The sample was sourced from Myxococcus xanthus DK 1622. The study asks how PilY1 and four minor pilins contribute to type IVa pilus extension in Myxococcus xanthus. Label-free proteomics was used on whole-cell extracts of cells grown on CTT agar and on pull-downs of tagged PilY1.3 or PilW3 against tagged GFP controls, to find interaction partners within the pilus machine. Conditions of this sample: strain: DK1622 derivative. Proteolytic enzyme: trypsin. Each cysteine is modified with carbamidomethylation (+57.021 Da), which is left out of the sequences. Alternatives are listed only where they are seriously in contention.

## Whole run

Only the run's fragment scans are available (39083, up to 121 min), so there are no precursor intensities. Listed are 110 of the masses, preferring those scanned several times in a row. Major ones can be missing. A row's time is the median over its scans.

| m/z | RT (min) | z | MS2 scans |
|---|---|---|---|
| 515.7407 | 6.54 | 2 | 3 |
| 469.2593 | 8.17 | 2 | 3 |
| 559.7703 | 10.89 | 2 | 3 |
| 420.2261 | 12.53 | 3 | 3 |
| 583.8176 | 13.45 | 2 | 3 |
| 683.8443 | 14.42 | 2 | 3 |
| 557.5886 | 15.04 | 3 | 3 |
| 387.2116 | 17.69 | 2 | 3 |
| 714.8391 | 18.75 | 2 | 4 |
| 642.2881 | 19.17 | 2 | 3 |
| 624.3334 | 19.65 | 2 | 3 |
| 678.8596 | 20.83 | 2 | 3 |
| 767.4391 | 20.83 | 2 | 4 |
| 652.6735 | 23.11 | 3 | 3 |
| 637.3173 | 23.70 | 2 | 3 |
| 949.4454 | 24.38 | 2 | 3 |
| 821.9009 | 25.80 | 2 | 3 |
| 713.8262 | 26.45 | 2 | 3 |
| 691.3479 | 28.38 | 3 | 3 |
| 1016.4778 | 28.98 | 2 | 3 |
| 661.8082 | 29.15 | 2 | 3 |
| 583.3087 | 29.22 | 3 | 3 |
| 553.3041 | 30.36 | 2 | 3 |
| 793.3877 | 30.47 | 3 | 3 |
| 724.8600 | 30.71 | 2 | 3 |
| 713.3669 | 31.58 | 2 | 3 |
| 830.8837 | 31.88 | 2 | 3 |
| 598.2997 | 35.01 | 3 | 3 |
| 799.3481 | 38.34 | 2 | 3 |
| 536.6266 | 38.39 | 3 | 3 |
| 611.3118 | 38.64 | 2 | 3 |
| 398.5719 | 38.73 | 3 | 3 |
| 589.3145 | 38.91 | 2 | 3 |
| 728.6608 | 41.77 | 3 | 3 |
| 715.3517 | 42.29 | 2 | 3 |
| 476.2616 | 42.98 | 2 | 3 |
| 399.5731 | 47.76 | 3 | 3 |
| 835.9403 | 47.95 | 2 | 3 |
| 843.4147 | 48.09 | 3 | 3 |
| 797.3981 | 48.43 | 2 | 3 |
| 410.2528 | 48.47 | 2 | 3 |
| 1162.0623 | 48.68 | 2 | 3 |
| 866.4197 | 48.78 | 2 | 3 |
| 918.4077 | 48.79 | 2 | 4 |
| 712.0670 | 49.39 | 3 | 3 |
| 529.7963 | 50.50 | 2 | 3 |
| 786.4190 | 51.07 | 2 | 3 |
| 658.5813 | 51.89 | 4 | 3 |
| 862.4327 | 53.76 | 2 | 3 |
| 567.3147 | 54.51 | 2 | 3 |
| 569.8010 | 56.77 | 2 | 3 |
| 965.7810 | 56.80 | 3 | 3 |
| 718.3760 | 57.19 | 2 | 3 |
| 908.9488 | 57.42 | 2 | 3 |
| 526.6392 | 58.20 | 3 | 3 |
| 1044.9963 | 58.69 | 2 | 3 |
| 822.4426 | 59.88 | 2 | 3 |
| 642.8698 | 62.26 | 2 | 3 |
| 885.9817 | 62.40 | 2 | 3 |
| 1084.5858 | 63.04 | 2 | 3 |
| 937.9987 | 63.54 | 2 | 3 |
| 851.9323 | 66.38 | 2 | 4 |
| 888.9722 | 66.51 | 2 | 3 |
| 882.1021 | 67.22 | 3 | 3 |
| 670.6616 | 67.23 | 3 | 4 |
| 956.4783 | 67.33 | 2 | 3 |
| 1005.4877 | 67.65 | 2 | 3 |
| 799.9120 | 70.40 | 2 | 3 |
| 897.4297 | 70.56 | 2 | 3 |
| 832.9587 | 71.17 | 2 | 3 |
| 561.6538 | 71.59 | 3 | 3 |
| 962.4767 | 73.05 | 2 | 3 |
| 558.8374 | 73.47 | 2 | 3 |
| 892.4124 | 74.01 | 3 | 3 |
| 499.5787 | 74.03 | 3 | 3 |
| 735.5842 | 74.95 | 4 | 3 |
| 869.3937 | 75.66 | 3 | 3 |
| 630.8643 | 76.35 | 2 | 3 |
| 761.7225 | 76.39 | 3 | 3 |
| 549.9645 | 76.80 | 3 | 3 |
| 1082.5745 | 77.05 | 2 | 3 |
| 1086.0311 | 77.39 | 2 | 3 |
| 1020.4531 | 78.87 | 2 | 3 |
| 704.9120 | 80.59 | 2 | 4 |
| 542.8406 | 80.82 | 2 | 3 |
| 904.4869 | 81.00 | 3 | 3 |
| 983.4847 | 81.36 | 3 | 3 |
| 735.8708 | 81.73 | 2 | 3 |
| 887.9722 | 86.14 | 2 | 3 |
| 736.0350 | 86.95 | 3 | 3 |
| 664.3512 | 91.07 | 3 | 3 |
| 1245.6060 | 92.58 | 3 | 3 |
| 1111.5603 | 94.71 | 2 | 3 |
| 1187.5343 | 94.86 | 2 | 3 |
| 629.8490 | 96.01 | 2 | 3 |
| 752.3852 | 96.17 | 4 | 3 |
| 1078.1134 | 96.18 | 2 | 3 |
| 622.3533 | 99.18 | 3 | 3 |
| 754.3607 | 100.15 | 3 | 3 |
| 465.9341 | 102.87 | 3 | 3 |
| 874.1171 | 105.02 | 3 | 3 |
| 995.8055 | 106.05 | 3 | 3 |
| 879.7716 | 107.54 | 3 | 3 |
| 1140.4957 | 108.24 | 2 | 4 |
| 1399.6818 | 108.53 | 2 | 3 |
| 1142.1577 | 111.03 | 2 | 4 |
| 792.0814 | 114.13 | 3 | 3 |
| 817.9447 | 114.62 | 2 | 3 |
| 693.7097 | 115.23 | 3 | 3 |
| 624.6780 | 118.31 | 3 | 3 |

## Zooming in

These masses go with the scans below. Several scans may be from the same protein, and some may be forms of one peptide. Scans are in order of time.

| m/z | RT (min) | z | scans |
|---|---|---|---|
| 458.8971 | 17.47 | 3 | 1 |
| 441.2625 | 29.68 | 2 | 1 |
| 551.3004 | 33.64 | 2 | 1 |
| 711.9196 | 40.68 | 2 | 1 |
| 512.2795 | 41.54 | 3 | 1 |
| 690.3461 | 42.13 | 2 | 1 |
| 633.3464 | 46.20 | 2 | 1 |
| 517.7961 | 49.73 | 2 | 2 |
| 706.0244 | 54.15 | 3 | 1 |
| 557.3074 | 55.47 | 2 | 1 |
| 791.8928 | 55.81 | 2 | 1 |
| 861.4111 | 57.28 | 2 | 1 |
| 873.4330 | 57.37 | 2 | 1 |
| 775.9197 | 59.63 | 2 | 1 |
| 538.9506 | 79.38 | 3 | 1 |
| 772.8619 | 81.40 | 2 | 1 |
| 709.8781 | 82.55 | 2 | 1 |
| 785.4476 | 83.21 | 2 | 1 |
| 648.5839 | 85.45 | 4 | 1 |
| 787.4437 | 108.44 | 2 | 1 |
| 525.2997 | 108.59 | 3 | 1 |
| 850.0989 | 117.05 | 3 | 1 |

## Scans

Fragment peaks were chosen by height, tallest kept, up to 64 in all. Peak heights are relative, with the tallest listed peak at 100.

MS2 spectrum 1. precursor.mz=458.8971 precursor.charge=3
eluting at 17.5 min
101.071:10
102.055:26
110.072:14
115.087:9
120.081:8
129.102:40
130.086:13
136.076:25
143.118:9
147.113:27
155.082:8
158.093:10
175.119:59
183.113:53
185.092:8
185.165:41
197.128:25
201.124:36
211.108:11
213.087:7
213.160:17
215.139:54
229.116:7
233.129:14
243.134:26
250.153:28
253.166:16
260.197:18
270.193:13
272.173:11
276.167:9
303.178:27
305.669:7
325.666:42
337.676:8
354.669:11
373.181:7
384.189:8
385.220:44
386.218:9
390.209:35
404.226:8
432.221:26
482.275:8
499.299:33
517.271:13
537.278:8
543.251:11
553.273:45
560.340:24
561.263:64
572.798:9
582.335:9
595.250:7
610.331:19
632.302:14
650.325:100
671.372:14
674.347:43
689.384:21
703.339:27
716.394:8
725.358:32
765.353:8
Call: LRDPQDPYNTR
Match confidence: almost certain
Protein: Endolytic murein transglycosylase (agmT, Q1CXZ8)
Interpreted peaks:
ion	m/z
y5	650.325
y1	175.119
y4	553.273
b3	385.220
y5 2+	325.666
y3	390.209
b6	725.358
imm Y	136.076
b5	610.331
b2-NH3	253.166
b4-NH3 2+	233.129
b2	270.193
b6-NH3 2+	354.669
imm Q	101.071
y1-NH3	158.093
y2	276.167
a5	582.335
b4	482.275
y6	765.353
b5 2+	305.669
y3-NH3	373.181

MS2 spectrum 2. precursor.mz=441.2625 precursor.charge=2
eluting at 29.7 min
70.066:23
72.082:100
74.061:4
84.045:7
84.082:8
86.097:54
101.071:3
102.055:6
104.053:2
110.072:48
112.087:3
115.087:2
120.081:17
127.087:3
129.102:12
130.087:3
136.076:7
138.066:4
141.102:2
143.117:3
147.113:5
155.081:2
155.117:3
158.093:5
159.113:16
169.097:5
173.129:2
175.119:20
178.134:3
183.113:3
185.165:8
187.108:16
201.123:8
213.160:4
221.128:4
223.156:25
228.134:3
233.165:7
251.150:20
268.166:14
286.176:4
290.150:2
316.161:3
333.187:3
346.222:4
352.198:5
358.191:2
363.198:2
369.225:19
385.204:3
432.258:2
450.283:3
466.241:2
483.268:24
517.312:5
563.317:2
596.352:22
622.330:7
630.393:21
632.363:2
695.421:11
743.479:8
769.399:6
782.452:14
Call: VSVINPPR
Match confidence: almost certain
Protein: DUF3052 domain-containing protein (MXAN_5639, Q1D0P5)
Interpreted peaks:
ion	m/z
imm V	72.082
imm L/I	86.097
y4	483.268
imm P	70.066
y5	596.352
y1	175.119
y3	369.225
b2	187.108
a2	159.113
y7	782.452
b3-H2O	268.166
y6	695.421
internal VI-CO	185.165
b2-H2O	169.097
y3-NH3	352.198
y1-NH3	158.093
internal VI	213.160
b3	286.176
imm R-NH3	112.087
internal IN	228.134
y4-NH3	466.241
parent-H2O 2+	432.258
Probably co-isolated: HLLALSAR/2 at m/z 440.77, with b2 251.150, y3 333.187, y5 517.312, y6 630.393, y7 743.479

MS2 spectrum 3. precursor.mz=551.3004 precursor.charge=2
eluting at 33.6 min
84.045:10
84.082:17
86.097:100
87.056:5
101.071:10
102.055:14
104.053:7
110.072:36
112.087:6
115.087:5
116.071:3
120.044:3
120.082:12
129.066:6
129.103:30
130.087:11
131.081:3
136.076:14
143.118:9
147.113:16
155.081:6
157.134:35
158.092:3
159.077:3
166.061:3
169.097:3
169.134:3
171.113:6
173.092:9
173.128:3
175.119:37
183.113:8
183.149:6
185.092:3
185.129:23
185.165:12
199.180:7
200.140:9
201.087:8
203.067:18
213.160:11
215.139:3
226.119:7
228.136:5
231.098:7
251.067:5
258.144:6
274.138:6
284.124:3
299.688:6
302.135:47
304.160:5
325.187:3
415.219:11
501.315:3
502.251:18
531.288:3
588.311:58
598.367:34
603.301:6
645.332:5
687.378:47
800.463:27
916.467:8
Call: SDVLVGQVER
Match confidence: almost certain
Protein: Glycosyl transferase, group 1 (MXAN_5333, Q1D1J0)
Interpreted peaks:
ion	m/z
imm L/I	86.097
y5	588.311
b3	302.135
y6	687.378
y1	175.119
y7	800.463
b2	203.067
imm E	102.055
internal VL-CO	185.165
b4	415.219
internal VL	213.160
imm E-H2O	84.045
imm Q	101.071
internal QV-CO	200.140
imm R-NH3	112.087
a3	274.138
y2	304.160
internal QV	228.136
y1-NH3	158.092
y4	531.288
b3-H2O	284.124

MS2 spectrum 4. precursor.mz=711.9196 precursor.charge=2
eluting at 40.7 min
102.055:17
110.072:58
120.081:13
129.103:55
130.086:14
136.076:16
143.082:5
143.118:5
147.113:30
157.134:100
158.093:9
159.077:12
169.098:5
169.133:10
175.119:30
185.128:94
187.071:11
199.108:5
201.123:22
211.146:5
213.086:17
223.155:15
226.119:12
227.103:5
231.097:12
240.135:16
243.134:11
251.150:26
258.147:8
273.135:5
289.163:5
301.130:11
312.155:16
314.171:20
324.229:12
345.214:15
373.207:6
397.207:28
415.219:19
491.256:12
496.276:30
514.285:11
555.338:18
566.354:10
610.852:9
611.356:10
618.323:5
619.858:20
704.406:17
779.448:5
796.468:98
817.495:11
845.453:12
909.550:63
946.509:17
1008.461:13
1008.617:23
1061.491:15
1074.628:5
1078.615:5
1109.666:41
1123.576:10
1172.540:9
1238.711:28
Call: ALETVLPRPTPTK
Match confidence: almost certain
Protein: Glycosyl transferase, group 1 (MXAN_5333, Q1D1J0)
Interpreted peaks:
ion	m/z
a2	157.134
y7	796.468
b2	185.128
y8	909.550
y1-H2O	129.103
y10	1109.666
b5-H2O	496.276
y1	147.113
b4-H2O	397.207
y11	1238.711
y9	1008.617
internal TV	201.123
b3	314.171
y11 2+	619.858
b4	415.219
y10 2+	555.338
internal ET-H2O	213.086
imm E	102.055
y3	345.214
y1-NH3	130.086
internal ET	231.097
internal LE	243.134
b5	514.285
y11-H2O 2+ isotope	611.356
y11-H2O 2+	610.852
y7-NH3	779.448
b10	1078.615
internal PT	199.108
internal LP	211.146

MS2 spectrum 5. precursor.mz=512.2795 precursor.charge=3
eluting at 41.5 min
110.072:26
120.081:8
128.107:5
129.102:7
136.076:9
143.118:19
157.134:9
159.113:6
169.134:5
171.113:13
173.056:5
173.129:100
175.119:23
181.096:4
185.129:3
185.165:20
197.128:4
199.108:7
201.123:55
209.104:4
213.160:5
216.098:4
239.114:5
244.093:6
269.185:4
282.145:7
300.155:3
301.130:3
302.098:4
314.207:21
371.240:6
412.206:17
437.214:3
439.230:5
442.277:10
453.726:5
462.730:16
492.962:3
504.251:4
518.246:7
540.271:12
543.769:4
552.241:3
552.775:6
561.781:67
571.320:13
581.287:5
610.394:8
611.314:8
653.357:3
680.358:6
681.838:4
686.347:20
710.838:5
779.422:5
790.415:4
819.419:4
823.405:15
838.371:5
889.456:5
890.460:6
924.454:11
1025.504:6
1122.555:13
Call: SLLVPTTHDEAPVR
Match confidence: almost certain
Protein: Glycosyl transferase, group 1 (MXAN_5333, Q1D1J0)
Interpreted peaks:
ion	m/z
a2	173.129
y10 2+	561.781
b2	201.123
imm H	110.072
y1	175.119
b3	314.207
internal LV-CO	185.165
y6	686.347
y7 2+	412.206
y8 2+	462.730
y7	823.405
internal PT-CO	171.113
y5	571.320
y10	1122.555
y8	924.454
y4	442.277
y11 2+	611.314
internal PTT-H2O	282.145
internal PT	199.108
y9	1025.504
y3	371.240
y10-H2O 2+	552.775
internal LV	213.160
y8-H2O 2+	453.726
internal TH	239.114
internal VP-CO	169.134
internal PT-H2O	181.096
internal VP	197.128
y9-H2O 2+	504.251
internal PTTH	437.214
internal PTT	300.155
internal PTTHD	552.241

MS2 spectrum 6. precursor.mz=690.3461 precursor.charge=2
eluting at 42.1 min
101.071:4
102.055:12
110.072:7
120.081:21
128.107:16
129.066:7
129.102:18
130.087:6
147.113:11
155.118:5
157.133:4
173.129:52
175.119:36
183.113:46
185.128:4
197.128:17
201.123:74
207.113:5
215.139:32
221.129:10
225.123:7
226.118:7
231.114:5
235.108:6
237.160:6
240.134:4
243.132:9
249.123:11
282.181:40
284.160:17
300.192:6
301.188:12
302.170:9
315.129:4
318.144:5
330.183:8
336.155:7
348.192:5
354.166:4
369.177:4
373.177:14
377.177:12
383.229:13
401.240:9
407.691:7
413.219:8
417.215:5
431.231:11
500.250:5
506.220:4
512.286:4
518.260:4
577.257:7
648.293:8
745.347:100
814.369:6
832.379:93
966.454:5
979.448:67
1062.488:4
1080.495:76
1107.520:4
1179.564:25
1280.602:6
Call: VTVTFSPAAESDR
Match confidence: almost certain
Protein: Lipoprotein (MXAN_1063, Q1DDE9)
Interpreted peaks:
ion	m/z
y7	745.347
y8	832.379
y10	1080.495
b2	201.123
y9	979.448
a2	173.129
b2-H2O	183.113
b3-H2O	282.181
y1	175.119
y11	1179.564
imm F	120.081
internal TVT-H2O	284.160
y7 2+	373.177
b4-H2O	383.229
y3	377.177
imm E	102.055
internal TF	249.123
internal TF-CO	221.129
b4	401.240
internal TVT	302.170
y6	648.293
internal VTF-H2O	330.183
y5	577.257
y8-H2O 2+	407.691
internal TFS	336.155
y8-H2O	814.369
b3	300.192
internal FS	235.108
y12	1280.602
internal TF-H2O	231.114
internal VTF	348.192
internal TFS-H2O	318.144
internal FS-CO	207.113
y4	506.220
internal PAAE	369.177
internal PAA	240.134
y10-H2O	1062.488

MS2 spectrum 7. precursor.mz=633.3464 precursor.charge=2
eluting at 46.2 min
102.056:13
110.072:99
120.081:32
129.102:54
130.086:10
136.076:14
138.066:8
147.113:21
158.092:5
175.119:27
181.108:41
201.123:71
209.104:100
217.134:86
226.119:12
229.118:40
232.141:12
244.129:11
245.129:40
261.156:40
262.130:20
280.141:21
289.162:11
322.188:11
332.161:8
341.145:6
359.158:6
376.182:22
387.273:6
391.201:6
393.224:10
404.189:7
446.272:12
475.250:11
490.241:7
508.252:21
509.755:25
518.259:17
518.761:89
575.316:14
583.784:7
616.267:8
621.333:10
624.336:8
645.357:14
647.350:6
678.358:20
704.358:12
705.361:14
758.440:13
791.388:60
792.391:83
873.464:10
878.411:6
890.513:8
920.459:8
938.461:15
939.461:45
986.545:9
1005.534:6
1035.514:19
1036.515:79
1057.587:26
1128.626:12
Call: HAALDIGLVDNK
Match confidence: almost certain
Protein: DUF3052 domain-containing protein (MXAN_5639, Q1D0P5)
Interpreted peaks:
ion	m/z
b2	209.104
imm H	110.072
y1-H2O	129.102
a2	181.108
y2	261.156
y10	1057.587
y3	376.182
y1	147.113
b5	508.252
b3	280.141
b7	678.358
b3-H2O	262.130
y6	645.357
y7	758.440
y11	1128.626
y4	475.250
y2-NH3	244.129
y1-NH3	130.086
b6	621.333
b4	393.224
y8	873.464
y9	986.545
b9	890.513
parent-H2O 2+	624.336
b5-H2O	490.241
b10	1005.534
y3-NH3	359.158
Probably co-isolated: VEPFSEETLGR/2 at m/z 632.32, with y1 175.119, b2 229.118, y2 232.141, y4 446.272, y5 575.316, y6 704.358, y7 791.388, y8 938.461, y9 1035.514

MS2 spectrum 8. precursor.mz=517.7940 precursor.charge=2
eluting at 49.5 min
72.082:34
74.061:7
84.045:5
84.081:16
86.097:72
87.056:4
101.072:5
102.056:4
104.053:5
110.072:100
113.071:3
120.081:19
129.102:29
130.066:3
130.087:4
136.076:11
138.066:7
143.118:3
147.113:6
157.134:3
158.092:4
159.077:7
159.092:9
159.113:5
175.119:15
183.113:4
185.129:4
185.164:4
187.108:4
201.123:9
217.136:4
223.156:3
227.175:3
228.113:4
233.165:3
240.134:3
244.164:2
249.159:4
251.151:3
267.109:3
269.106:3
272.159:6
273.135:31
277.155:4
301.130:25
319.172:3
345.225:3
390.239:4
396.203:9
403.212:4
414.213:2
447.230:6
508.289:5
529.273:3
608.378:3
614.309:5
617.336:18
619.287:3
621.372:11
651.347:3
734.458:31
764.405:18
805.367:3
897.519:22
Call: HYLLYIGR
Match confidence: almost certain
Protein: Glycosyl transferase, group 1 (MXAN_5333, Q1D1J0)
Interpreted peaks:
ion	m/z
imm H	110.072
imm L/I	86.097
y6	734.458
a2	273.135
b2	301.130
y7	897.519
y1	175.119
imm Y	136.076
y5	621.372
b3-H2O	396.203
y4	508.289
internal YLL	390.239
internal YL	277.155
y1-NH3	158.092
internal YL-CO	249.159
internal LL	227.175
y3	345.225
b3	414.213
Probably co-isolated: TGLFGIQGSR/2 at m/z 518.28, with b2 159.077, b3 272.159, y3 319.172, y4 447.230, y6 617.336, y7 764.405

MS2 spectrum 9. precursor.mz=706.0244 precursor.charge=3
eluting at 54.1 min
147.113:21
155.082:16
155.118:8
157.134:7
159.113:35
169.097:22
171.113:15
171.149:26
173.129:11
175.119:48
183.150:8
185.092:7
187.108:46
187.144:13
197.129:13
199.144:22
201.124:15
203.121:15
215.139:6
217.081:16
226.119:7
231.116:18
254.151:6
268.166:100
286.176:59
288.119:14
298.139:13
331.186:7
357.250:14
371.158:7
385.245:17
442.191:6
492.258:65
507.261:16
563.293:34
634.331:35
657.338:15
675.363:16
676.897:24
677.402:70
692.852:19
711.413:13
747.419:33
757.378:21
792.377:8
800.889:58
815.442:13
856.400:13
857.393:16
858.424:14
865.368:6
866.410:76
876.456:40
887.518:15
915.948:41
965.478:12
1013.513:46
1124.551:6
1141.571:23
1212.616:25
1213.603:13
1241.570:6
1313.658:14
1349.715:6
Call: VSVVMSEATAQHELAAPGYR
Match confidence: almost certain
Protein: histidine kinase (MXAN_6702, Q1CXQ4)
Interpreted peaks:
ion	m/z
b3-H2O	268.166
y16 2+	866.410
y4	492.258
b3	286.176
y15 2+	800.889
y1	175.119
b2	187.108
y9	1013.513
y17 2+	915.948
y8	876.456
a2	159.113
y6	634.331
y5	563.293
y7	747.419
internal VV-CO	171.149
y11	1212.616
y10	1141.571
internal VV	199.144
b2-H2O	169.097
y14 2+	757.378
y13 2+	692.852
internal VM	231.116
b4	385.245
internal SE	217.081
y9 2+	507.261
internal PG	155.082
internal VM-CO	203.121
y12 2+	657.338
a4	357.250
y12	1313.658
internal SEA	288.119
y18 2+	965.478
y15-NH3 2+	792.377
internal APG	226.119
y10-NH3	1124.551

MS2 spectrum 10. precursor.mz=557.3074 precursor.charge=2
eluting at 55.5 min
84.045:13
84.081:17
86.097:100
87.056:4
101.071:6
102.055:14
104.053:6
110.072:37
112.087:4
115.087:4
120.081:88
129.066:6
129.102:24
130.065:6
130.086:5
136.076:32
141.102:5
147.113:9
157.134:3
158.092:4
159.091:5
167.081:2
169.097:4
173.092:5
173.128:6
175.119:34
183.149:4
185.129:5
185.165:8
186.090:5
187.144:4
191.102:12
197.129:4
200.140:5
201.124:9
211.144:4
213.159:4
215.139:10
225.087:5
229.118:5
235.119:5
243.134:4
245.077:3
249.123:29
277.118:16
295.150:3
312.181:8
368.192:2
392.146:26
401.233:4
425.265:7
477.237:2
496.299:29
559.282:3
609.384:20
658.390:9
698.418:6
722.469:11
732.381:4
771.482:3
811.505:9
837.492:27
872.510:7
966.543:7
Call: FEDLLALHR
Match confidence: almost certain
Protein: Glycosyl transferase, group 1 (MXAN_5333, Q1D1J0)
Interpreted peaks:
ion	m/z
imm L/I	86.097
imm F	120.081
imm H	110.072
y1	175.119
y4	496.299
a2	249.123
y7	837.492
b3	392.146
y5	609.384
b2	277.118
imm E	102.055
imm E-H2O	84.045
y6	722.469
internal DL-CO	201.124
y2	312.181
y8	966.543
y3	425.265
internal LA	185.129
internal DL	229.118
imm R-NH3	112.087
y1-NH3	158.092
y2-NH3	295.150
internal ED	245.077
internal LA-CO	157.134

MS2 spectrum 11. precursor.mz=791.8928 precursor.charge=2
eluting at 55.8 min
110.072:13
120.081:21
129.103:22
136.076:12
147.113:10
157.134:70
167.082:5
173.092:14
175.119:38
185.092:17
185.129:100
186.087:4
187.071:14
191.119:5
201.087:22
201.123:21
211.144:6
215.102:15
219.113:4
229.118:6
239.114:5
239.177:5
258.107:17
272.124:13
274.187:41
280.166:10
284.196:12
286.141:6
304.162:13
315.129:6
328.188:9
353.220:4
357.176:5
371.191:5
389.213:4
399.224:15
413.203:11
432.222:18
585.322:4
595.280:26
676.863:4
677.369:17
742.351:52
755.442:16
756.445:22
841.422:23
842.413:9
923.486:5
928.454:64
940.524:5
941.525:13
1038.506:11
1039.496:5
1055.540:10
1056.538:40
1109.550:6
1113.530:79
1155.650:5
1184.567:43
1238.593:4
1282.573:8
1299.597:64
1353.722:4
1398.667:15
Call: ALVDAGQSVFYQER
Match confidence: highly likely
Protein: TfuA-like core domain-containing protein (MXAN_2398, Q1D9Q5)
Interpreted peaks:
ion	m/z
b2	185.129
y9	1113.530
a2	157.134
y11	1299.597
y7	928.454
y5	742.351
y10	1184.567
y1	175.119
y4	595.280
y6	841.422
imm F	120.081
y3	432.222
internal QE	258.107
b4	399.224
y12	1398.667
internal VD	215.102
internal DA	187.071
y2	304.162
b3	284.196
imm Y	136.076
y8-H2O	1038.506
internal LVD	328.188
y11-NH3	1282.573
internal VDA	286.141
y8-NH3	1039.496
internal GQ	186.087
Probably co-isolated: EVPSLDGQPVAVDVR/2 at m/z 790.92, with b2 229.118, y2 274.187, y3 389.213, b4 413.203, y7 755.442, y9 940.524

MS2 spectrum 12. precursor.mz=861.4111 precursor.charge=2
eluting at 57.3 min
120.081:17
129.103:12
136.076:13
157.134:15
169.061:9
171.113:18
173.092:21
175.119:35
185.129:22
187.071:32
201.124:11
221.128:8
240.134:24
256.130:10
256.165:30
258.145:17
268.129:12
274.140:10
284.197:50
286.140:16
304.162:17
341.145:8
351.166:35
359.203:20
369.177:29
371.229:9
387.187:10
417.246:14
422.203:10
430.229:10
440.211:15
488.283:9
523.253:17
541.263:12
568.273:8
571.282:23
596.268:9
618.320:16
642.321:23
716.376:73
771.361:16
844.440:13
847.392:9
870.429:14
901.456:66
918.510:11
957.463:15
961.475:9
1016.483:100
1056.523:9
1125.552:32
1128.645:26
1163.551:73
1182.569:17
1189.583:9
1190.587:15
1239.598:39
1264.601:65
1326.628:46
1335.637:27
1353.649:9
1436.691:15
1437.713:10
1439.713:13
Call: EGVTATFN(deam)GQPMALER
Match confidence: almost certain
Protein: Lipoprotein (MXAN_1063, Q1DDE9)
Interpreted peaks:
ion	m/z
y9	1016.483
y10	1163.551
y6	716.376
y8	901.456
y11	1264.601
y1	175.119
b2	187.071
b4-H2O	369.177
y12	1335.637
internal AL	185.129
internal TA	173.092
y2	304.162
a3	258.145
imm F	120.081
b3	286.140
b5-H2O	440.211
internal AL-CO	157.134
y13	1436.691
y3	417.246
y7	844.440
b3-H2O	268.129
b6-H2O	541.263
internal VT	201.124
internal TAT-H2O	256.130
internal TAT	274.140
b4	387.187
y4	488.283
b2-H2O	169.061

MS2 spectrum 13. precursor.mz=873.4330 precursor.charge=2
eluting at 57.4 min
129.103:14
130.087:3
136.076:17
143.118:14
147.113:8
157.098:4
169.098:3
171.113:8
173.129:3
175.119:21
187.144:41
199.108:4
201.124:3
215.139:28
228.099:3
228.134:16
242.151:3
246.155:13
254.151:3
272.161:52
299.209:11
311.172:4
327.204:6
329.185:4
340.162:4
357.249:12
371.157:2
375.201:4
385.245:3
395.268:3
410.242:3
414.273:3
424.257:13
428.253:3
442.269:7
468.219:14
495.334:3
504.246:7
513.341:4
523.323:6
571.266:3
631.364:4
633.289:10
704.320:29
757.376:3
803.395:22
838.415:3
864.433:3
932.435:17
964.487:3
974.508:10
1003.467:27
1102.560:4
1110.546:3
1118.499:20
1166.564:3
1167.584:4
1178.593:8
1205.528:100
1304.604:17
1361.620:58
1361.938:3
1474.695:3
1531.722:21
Call: TLGLGVSDAEVAEEEAR
Match confidence: almost certain
Protein: TfuA-like core domain-containing protein (MXAN_2398, Q1D9Q5)
Interpreted peaks:
ion	m/z
y11	1205.528
y13	1361.620
b3	272.161
a2	187.144
y6	704.320
b2	215.139
y9	1003.467
y7	803.395
y1	175.119
y15	1531.722
y10	1118.499
y12	1304.604
y8	932.435
internal GLG	228.134
internal LG-CO	143.118
internal GV-CO	129.103
b5-H2O	424.257
y2	246.155
a4	357.249
y5	633.289
internal LG	171.113
b5	442.269
y4	504.246
internal GLGV	327.204
b6-H2O	523.323
y3	375.201
internal GV	157.098
a5	414.273
parent-H2O 2+	864.433
b4	385.245
b3-H2O	254.151
y14	1474.695

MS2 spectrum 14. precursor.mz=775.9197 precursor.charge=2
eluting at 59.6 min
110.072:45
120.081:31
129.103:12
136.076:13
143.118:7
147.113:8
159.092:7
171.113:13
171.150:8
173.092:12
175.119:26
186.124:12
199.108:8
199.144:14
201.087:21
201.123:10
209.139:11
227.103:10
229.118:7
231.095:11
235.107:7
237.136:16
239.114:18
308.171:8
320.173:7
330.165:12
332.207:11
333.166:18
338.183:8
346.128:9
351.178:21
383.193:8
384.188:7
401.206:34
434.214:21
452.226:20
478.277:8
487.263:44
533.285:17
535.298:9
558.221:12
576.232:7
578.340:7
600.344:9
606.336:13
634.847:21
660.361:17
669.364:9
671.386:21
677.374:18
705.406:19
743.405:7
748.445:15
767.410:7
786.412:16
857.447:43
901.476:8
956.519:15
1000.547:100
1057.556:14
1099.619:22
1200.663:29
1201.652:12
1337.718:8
Call: NVHTVPLFIEPER
Match confidence: highly likely
Protein: Glycosyl transferase, group 1 (MXAN_5333, Q1D1J0)
Interpreted peaks:
ion	m/z
y8	1000.547
imm H	110.072
imm F	120.081
y10	1200.663
y1	175.119
y9	1099.619
b3	351.178
b4-H2O	434.214
b4	452.226
b3-H2O	333.166
y11-H2O 2+	660.361
b5-H2O	533.285
a2	186.124
y11 2+	669.364
internal VHT	338.183
y11	1337.718
internal VHT-H2O	320.173
parent-NH3 2+	767.410
y3-NH3	384.188

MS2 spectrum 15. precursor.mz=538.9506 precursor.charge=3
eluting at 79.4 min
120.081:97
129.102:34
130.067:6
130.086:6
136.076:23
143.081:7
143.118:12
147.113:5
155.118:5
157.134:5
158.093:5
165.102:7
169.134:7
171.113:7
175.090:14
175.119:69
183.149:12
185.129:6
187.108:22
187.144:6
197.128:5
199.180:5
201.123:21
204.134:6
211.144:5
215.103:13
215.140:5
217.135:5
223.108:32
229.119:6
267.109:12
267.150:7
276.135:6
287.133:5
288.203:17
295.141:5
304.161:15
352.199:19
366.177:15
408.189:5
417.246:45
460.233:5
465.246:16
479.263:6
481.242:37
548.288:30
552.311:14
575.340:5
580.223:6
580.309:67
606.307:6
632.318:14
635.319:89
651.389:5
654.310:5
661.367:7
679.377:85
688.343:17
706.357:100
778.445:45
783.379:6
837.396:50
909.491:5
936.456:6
Call: TLHEVVVMASMLER
Match confidence: almost certain
Protein: Endolytic murein transglycosylase (agmT, Q1CXZ8)
Interpreted peaks:
ion	m/z
y6	706.357
y5	635.319
b6	679.377
y1	175.119
b5	580.309
y7	837.396
b7	778.445
y3	417.246
b4	481.242
y4	548.288
internal EV-CO	201.123
b3	352.199
y6-H2O	688.343
internal HEVV	465.246
y2	304.161
internal HEV	366.177
y11 2+	632.318
a5	552.311
internal HE	267.109
b6-H2O	661.367
y8	936.456
a2	187.144
internal EV	229.119
internal LHEV	479.263
y2-NH3	287.133
b2	215.140
b2-H2O	197.128
y1-NH3	158.093
b8	909.491

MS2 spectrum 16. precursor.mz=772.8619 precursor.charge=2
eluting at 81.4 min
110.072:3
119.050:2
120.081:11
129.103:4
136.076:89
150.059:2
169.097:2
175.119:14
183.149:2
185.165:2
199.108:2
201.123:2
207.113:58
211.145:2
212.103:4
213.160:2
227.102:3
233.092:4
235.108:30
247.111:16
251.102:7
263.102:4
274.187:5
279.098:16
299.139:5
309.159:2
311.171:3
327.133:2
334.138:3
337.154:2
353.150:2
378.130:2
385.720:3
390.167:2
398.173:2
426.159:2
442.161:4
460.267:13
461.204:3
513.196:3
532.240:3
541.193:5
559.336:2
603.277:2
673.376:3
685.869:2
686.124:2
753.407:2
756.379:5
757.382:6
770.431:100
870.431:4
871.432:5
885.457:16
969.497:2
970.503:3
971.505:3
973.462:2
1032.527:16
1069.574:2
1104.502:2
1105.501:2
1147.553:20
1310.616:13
Call: AYYDFDPNVWVR
Match confidence: almost certain
Protein: Lipoprotein (MXAN_1063, Q1DDE9)
Interpreted peaks:
ion	m/z
y6	770.431
imm Y	136.076
a2	207.113
b2	235.108
y9	1147.553
y8	1032.527
y7	885.457
internal YD	279.098
y1	175.119
y10	1310.616
y3	460.267
imm F	120.081
internal YD-CO	251.102
internal YY-CO	299.139
internal YDFD	541.193
y2	274.187
internal PN	212.103
internal YYD	442.161
internal DF	263.102
internal PNV	311.171
b4	513.196
y6 2+	385.720
y5	673.376
y6-NH3	753.407
b3	398.173
y4	559.336
internal YY	327.133
internal DFD	378.130

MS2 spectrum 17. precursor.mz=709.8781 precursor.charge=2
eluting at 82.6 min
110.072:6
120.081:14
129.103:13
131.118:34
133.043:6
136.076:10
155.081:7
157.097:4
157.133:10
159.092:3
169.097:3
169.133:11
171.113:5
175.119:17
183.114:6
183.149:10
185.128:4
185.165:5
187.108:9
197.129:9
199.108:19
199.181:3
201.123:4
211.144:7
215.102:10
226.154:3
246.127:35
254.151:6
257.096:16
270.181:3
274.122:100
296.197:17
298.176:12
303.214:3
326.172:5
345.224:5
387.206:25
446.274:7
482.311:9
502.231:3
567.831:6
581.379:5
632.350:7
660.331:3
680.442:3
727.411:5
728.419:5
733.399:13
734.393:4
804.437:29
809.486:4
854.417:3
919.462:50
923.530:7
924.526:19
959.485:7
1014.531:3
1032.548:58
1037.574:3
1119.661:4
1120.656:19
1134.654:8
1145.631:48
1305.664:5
Call: ICIIDATWTGLR
Match confidence: almost certain
Protein: DUF3052 domain-containing protein (MXAN_5639, Q1D0P5)
Interpreted peaks:
ion	m/z
b2	274.122
y9	1032.548
y8	919.462
y10	1145.631
a2	246.127
y7	804.437
b3	387.206
y1	175.119
y6	733.399
y5	632.350
y4	446.274
imm C(cam)	133.043
y3	345.224
internal GL	171.113
y11	1305.664
imm W	159.092
y9-H2O	1014.531
internal CIID	502.231
Probably co-isolated: DVAPLDEVVPLPR/2 at m/z 710.40, with b2 215.102, y4 482.311, y5 581.379, y6 680.442, y7 809.486, y10 1134.654

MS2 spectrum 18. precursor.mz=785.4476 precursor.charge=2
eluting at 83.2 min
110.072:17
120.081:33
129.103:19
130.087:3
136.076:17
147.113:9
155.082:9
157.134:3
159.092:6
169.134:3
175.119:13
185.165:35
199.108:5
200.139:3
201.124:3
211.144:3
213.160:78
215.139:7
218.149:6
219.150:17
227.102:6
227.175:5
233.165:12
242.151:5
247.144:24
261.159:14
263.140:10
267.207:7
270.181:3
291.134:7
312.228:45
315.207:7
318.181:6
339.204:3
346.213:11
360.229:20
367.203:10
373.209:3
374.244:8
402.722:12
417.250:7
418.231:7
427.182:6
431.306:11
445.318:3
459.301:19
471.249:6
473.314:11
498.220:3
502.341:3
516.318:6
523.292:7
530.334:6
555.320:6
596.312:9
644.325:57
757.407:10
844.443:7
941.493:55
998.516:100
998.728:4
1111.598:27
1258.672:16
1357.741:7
Call: LVVFLGPSLPEAEAK
Match confidence: almost certain
Protein: TfuA-like core domain-containing protein (MXAN_2398, Q1D9Q5)
Interpreted peaks:
ion	m/z
y10	998.516
b2	213.160
y6	644.325
y9	941.493
b3	312.228
a2	185.165
imm F	120.081
y11	1111.598
internal VF	247.144
internal VFL	360.229
y1-H2O	129.103
b4	459.301
internal VF-CO	219.150
y12	1258.672
internal FL	261.159
internal FL-CO	233.165
internal VVF	346.213
y7	757.407
internal GP	155.082
y1	147.113
y13	1357.741
y4	418.231
internal VFLG	417.250
y8	844.443
y2	218.149
internal PEAE	427.182
internal FLG	318.181
internal PE	227.102
y9 2+	471.249
internal PE-CO	199.108
y1-NH3	130.087
y2-NH3	201.124
internal PEAEA	498.220
y2-H2O	200.139
internal LP	211.144

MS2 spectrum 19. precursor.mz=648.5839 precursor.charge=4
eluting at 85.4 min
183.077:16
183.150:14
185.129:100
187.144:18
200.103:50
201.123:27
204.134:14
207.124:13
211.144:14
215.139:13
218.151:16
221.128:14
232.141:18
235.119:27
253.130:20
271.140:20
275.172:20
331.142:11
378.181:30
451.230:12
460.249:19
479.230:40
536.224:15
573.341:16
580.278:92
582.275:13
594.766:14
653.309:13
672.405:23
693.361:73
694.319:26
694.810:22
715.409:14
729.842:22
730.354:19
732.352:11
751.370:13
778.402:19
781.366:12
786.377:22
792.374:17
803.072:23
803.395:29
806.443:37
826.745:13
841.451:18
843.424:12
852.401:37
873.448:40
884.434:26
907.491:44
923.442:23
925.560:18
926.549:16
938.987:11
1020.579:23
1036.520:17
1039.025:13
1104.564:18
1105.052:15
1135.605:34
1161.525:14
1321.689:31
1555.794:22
Call: LAAQMAEHLAPHWDLTLLTTCAK
Match confidence: almost certain
Protein: Glycosyl transferase, group 1 (MXAN_5333, Q1D1J0)
Interpreted peaks:
ion	m/z
b2	185.129
y5	580.278
y6	693.361
internal AQ	200.103
y8	907.491
y4	479.230
b8	852.401
y7	806.443
y10	1135.605
y11	1321.689
y3	378.181
y2-NH3	201.123
internal PH	235.119
b16-H2O 2+	884.434
y9	1020.579
y21 3+	803.072
y13	1555.794
b14 2+	786.377
internal AAQ	271.140
y13 2+	778.402
internal LT-CO	187.144
y19 2+	1104.564
b10	1036.520
y2	218.151
internal PHWD	536.224
internal LT	215.139
y22 3+	826.745
internal PH-CO	207.124
y18 2+	1039.025
internal AEHL	451.230
internal AQM	331.142
y16 2+	938.987

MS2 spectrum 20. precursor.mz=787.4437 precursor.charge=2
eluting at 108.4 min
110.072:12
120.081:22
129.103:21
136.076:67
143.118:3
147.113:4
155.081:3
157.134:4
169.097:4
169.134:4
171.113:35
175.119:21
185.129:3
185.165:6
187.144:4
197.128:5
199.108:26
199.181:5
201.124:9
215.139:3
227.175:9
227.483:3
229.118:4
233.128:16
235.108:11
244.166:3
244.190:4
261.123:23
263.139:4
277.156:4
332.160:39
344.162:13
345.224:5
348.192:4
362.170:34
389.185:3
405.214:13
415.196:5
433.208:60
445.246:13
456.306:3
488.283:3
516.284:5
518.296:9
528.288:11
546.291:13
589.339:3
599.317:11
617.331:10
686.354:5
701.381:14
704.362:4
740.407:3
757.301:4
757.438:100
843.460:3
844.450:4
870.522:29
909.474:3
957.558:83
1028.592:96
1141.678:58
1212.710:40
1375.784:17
Call: TPYALASLPAMLGIR
Match confidence: almost certain
Protein: DUF3052 domain-containing protein (MXAN_5639, Q1D0P5)
Interpreted peaks:
ion	m/z
y7	757.438
y10	1028.592
y9	957.558
imm Y	136.076
b4	433.208
y11	1141.678
y12	1212.710
internal PYA	332.160
a2	171.113
b3	362.170
y8	870.522
b2	199.108
internal PY	261.123
y1	175.119
y13	1375.784
internal PY-CO	233.128
b5	546.291
a4	405.214
internal PYAL	445.246
b3-H2O	344.162
internal YA	235.108
b6-H2O	599.317
b5-H2O	528.288
b6	617.331
a5	518.296
internal SL	201.124
internal PYALA	516.284
b4-H2O	415.196
b7-H2O	686.354
y3	345.224
b7	704.362
internal PA	169.097
internal AL-CO	157.134
internal YAL	348.192
internal AL	185.129
y7-NH3	740.407

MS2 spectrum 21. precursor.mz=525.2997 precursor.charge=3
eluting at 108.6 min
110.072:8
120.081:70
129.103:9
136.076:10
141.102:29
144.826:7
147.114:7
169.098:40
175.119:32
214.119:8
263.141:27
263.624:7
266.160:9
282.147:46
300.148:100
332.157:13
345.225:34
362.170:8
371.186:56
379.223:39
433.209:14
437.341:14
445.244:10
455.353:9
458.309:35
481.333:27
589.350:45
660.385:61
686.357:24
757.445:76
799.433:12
The same neutral mass as scan 20, at another charge and at about the same time. Recurring here: that scan's b3, b4, y1, y3 and y7.
Call: TPYALASLPAMLGIR
Match confidence: almost certain
Protein: DUF3052 domain-containing protein (MXAN_5639, Q1D0P5)
Interpreted peaks:
ion	m/z
y7	757.445
y6	660.385
y5	589.350
internal PA	169.098
y7 2+	379.223
y4	458.309
y3	345.225
y1	175.119
internal PA-CO	141.102
b7-H2O	686.357
b4	433.209
b8-H2O	799.433
imm Y	136.076
internal PYAL	445.244
b3	362.170

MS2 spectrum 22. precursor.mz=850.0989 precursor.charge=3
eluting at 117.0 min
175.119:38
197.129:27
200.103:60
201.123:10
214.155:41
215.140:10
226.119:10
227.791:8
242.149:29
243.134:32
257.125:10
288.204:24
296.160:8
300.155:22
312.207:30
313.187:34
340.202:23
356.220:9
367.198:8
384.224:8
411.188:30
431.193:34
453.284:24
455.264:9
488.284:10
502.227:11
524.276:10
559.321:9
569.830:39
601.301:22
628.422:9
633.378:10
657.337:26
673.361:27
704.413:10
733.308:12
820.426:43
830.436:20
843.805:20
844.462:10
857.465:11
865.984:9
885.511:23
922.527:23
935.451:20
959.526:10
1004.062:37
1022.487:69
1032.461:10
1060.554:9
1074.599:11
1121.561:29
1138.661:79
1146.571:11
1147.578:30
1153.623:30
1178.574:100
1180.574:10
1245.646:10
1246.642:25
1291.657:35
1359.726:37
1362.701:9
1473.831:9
Call: AQLAAMAPFADVAIGVSDFNAAELR
Match confidence: almost certain
Protein: Glycosyl transferase, group 1 (MXAN_5333, Q1D1J0)
Interpreted peaks:
ion	m/z
y11	1178.574
y9	1022.487
b2	200.103
y7	820.426
y1	175.119
y12	1291.657
internal PFAD	431.193
b3	313.187
y10	1121.561
internal AIG	242.149
y6	673.361
b7	657.337
y2	288.204
internal PFADVA	601.301
y8	935.451
y4	488.284
internal NAA	257.125
b5	455.264
y5	559.321
y13	1362.701
b4-NH3	367.198
b4	384.224
b3-NH3	296.160

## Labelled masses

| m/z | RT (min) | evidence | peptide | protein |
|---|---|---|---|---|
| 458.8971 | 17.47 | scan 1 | LRDPQDPYNTR | agmT |
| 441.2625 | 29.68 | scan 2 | VSVINPPR | DUF3052 domain-containing protein (Q1D0P5) |
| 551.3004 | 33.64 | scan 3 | SDVLVGQVER | Glycosyl transferase, group 1 (Q1D1J0) |
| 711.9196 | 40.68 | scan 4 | ALETVLPRPTPTK | Glycosyl transferase, group 1 (Q1D1J0) |
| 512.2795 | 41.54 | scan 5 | SLLVPTTHDEAPVR | Glycosyl transferase, group 1 (Q1D1J0) |
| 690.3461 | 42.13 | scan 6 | VTVTFSPAAESDR | Lipoprotein (Q1DDE9) |
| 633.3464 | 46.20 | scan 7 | HAALDIGLVDNK | DUF3052 domain-containing protein (Q1D0P5) |
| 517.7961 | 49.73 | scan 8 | HYLLYIGR | Glycosyl transferase, group 1 (Q1D1J0) |
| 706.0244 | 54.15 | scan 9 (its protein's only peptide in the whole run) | VSVVMSEATAQHELAAPGYR | histidine kinase (Q1CXQ4) (rests on one peptide) |
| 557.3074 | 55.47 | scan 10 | FEDLLALHR | Glycosyl transferase, group 1 (Q1D1J0) |
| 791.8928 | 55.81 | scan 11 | ALVDAGQSVFYQER | TfuA-like core domain-containing protein (Q1D9Q5) |
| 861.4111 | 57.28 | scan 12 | EGVTATFN(deam)GQPMALER | Lipoprotein (Q1DDE9) |
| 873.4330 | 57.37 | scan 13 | TLGLGVSDAEVAEEEAR | TfuA-like core domain-containing protein (Q1D9Q5) |
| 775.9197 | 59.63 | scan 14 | NVHTVPLFIEPER | Glycosyl transferase, group 1 (Q1D1J0) |
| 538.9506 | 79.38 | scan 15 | TLHEVVVMASMLER | agmT |
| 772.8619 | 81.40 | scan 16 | AYYDFDPNVWVR | Lipoprotein (Q1DDE9) |
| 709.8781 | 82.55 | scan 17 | ICIIDATWTGLR | DUF3052 domain-containing protein (Q1D0P5) |
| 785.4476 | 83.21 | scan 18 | LVVFLGPSLPEAEAK | TfuA-like core domain-containing protein (Q1D9Q5) |
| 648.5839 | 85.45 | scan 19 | LAAQMAEHLAPHWDLTLLTTCAK | Glycosyl transferase, group 1 (Q1D1J0) |
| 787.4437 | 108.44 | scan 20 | TPYALASLPAMLGIR | DUF3052 domain-containing protein (Q1D0P5) |
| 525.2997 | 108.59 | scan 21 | TPYALASLPAMLGIR | DUF3052 domain-containing protein (Q1D0P5) |
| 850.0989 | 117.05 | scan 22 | AQLAAMAPFADVAIGVSDFNAAELR | Glycosyl transferase, group 1 (Q1D1J0) |

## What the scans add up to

- Scans 1 and 15: 2 peptides of Endolytic murein transglycosylase (agmT, Q1CXZ8). These scans cover residues 209-222 and 270-280 of its 339 residues.
- Scans 2, 7, 17, 20 and 21: 4 peptides of DUF3052 domain-containing protein (MXAN_5639, Q1D0P5). These scans cover residues 2-16, 21-28 and 102-125 of its 147 residues.
- Scans 3, 4, 5, 8, 10, 14, 19 and 22: 8 peptides of Glycosyl transferase, group 1 (MXAN_5333, Q1D1J0). These scans cover residues 111-135, 141-153, 186-194, 342-354, 381-403, 504-517, 578-585 and 677-686 of its 746 residues.
- Scans 6, 12 and 16: 3 peptides of Lipoprotein (MXAN_1063, Q1DDE9). These scans cover residues 75-87, 93-108 and 125-136 of its 270 residues.
- Scans 11, 13 and 18: 3 peptides of TfuA-like core domain-containing protein (MXAN_2398, Q1D9Q5). These scans cover residues 8-22, 158-171 and 288-304 of its 387 residues.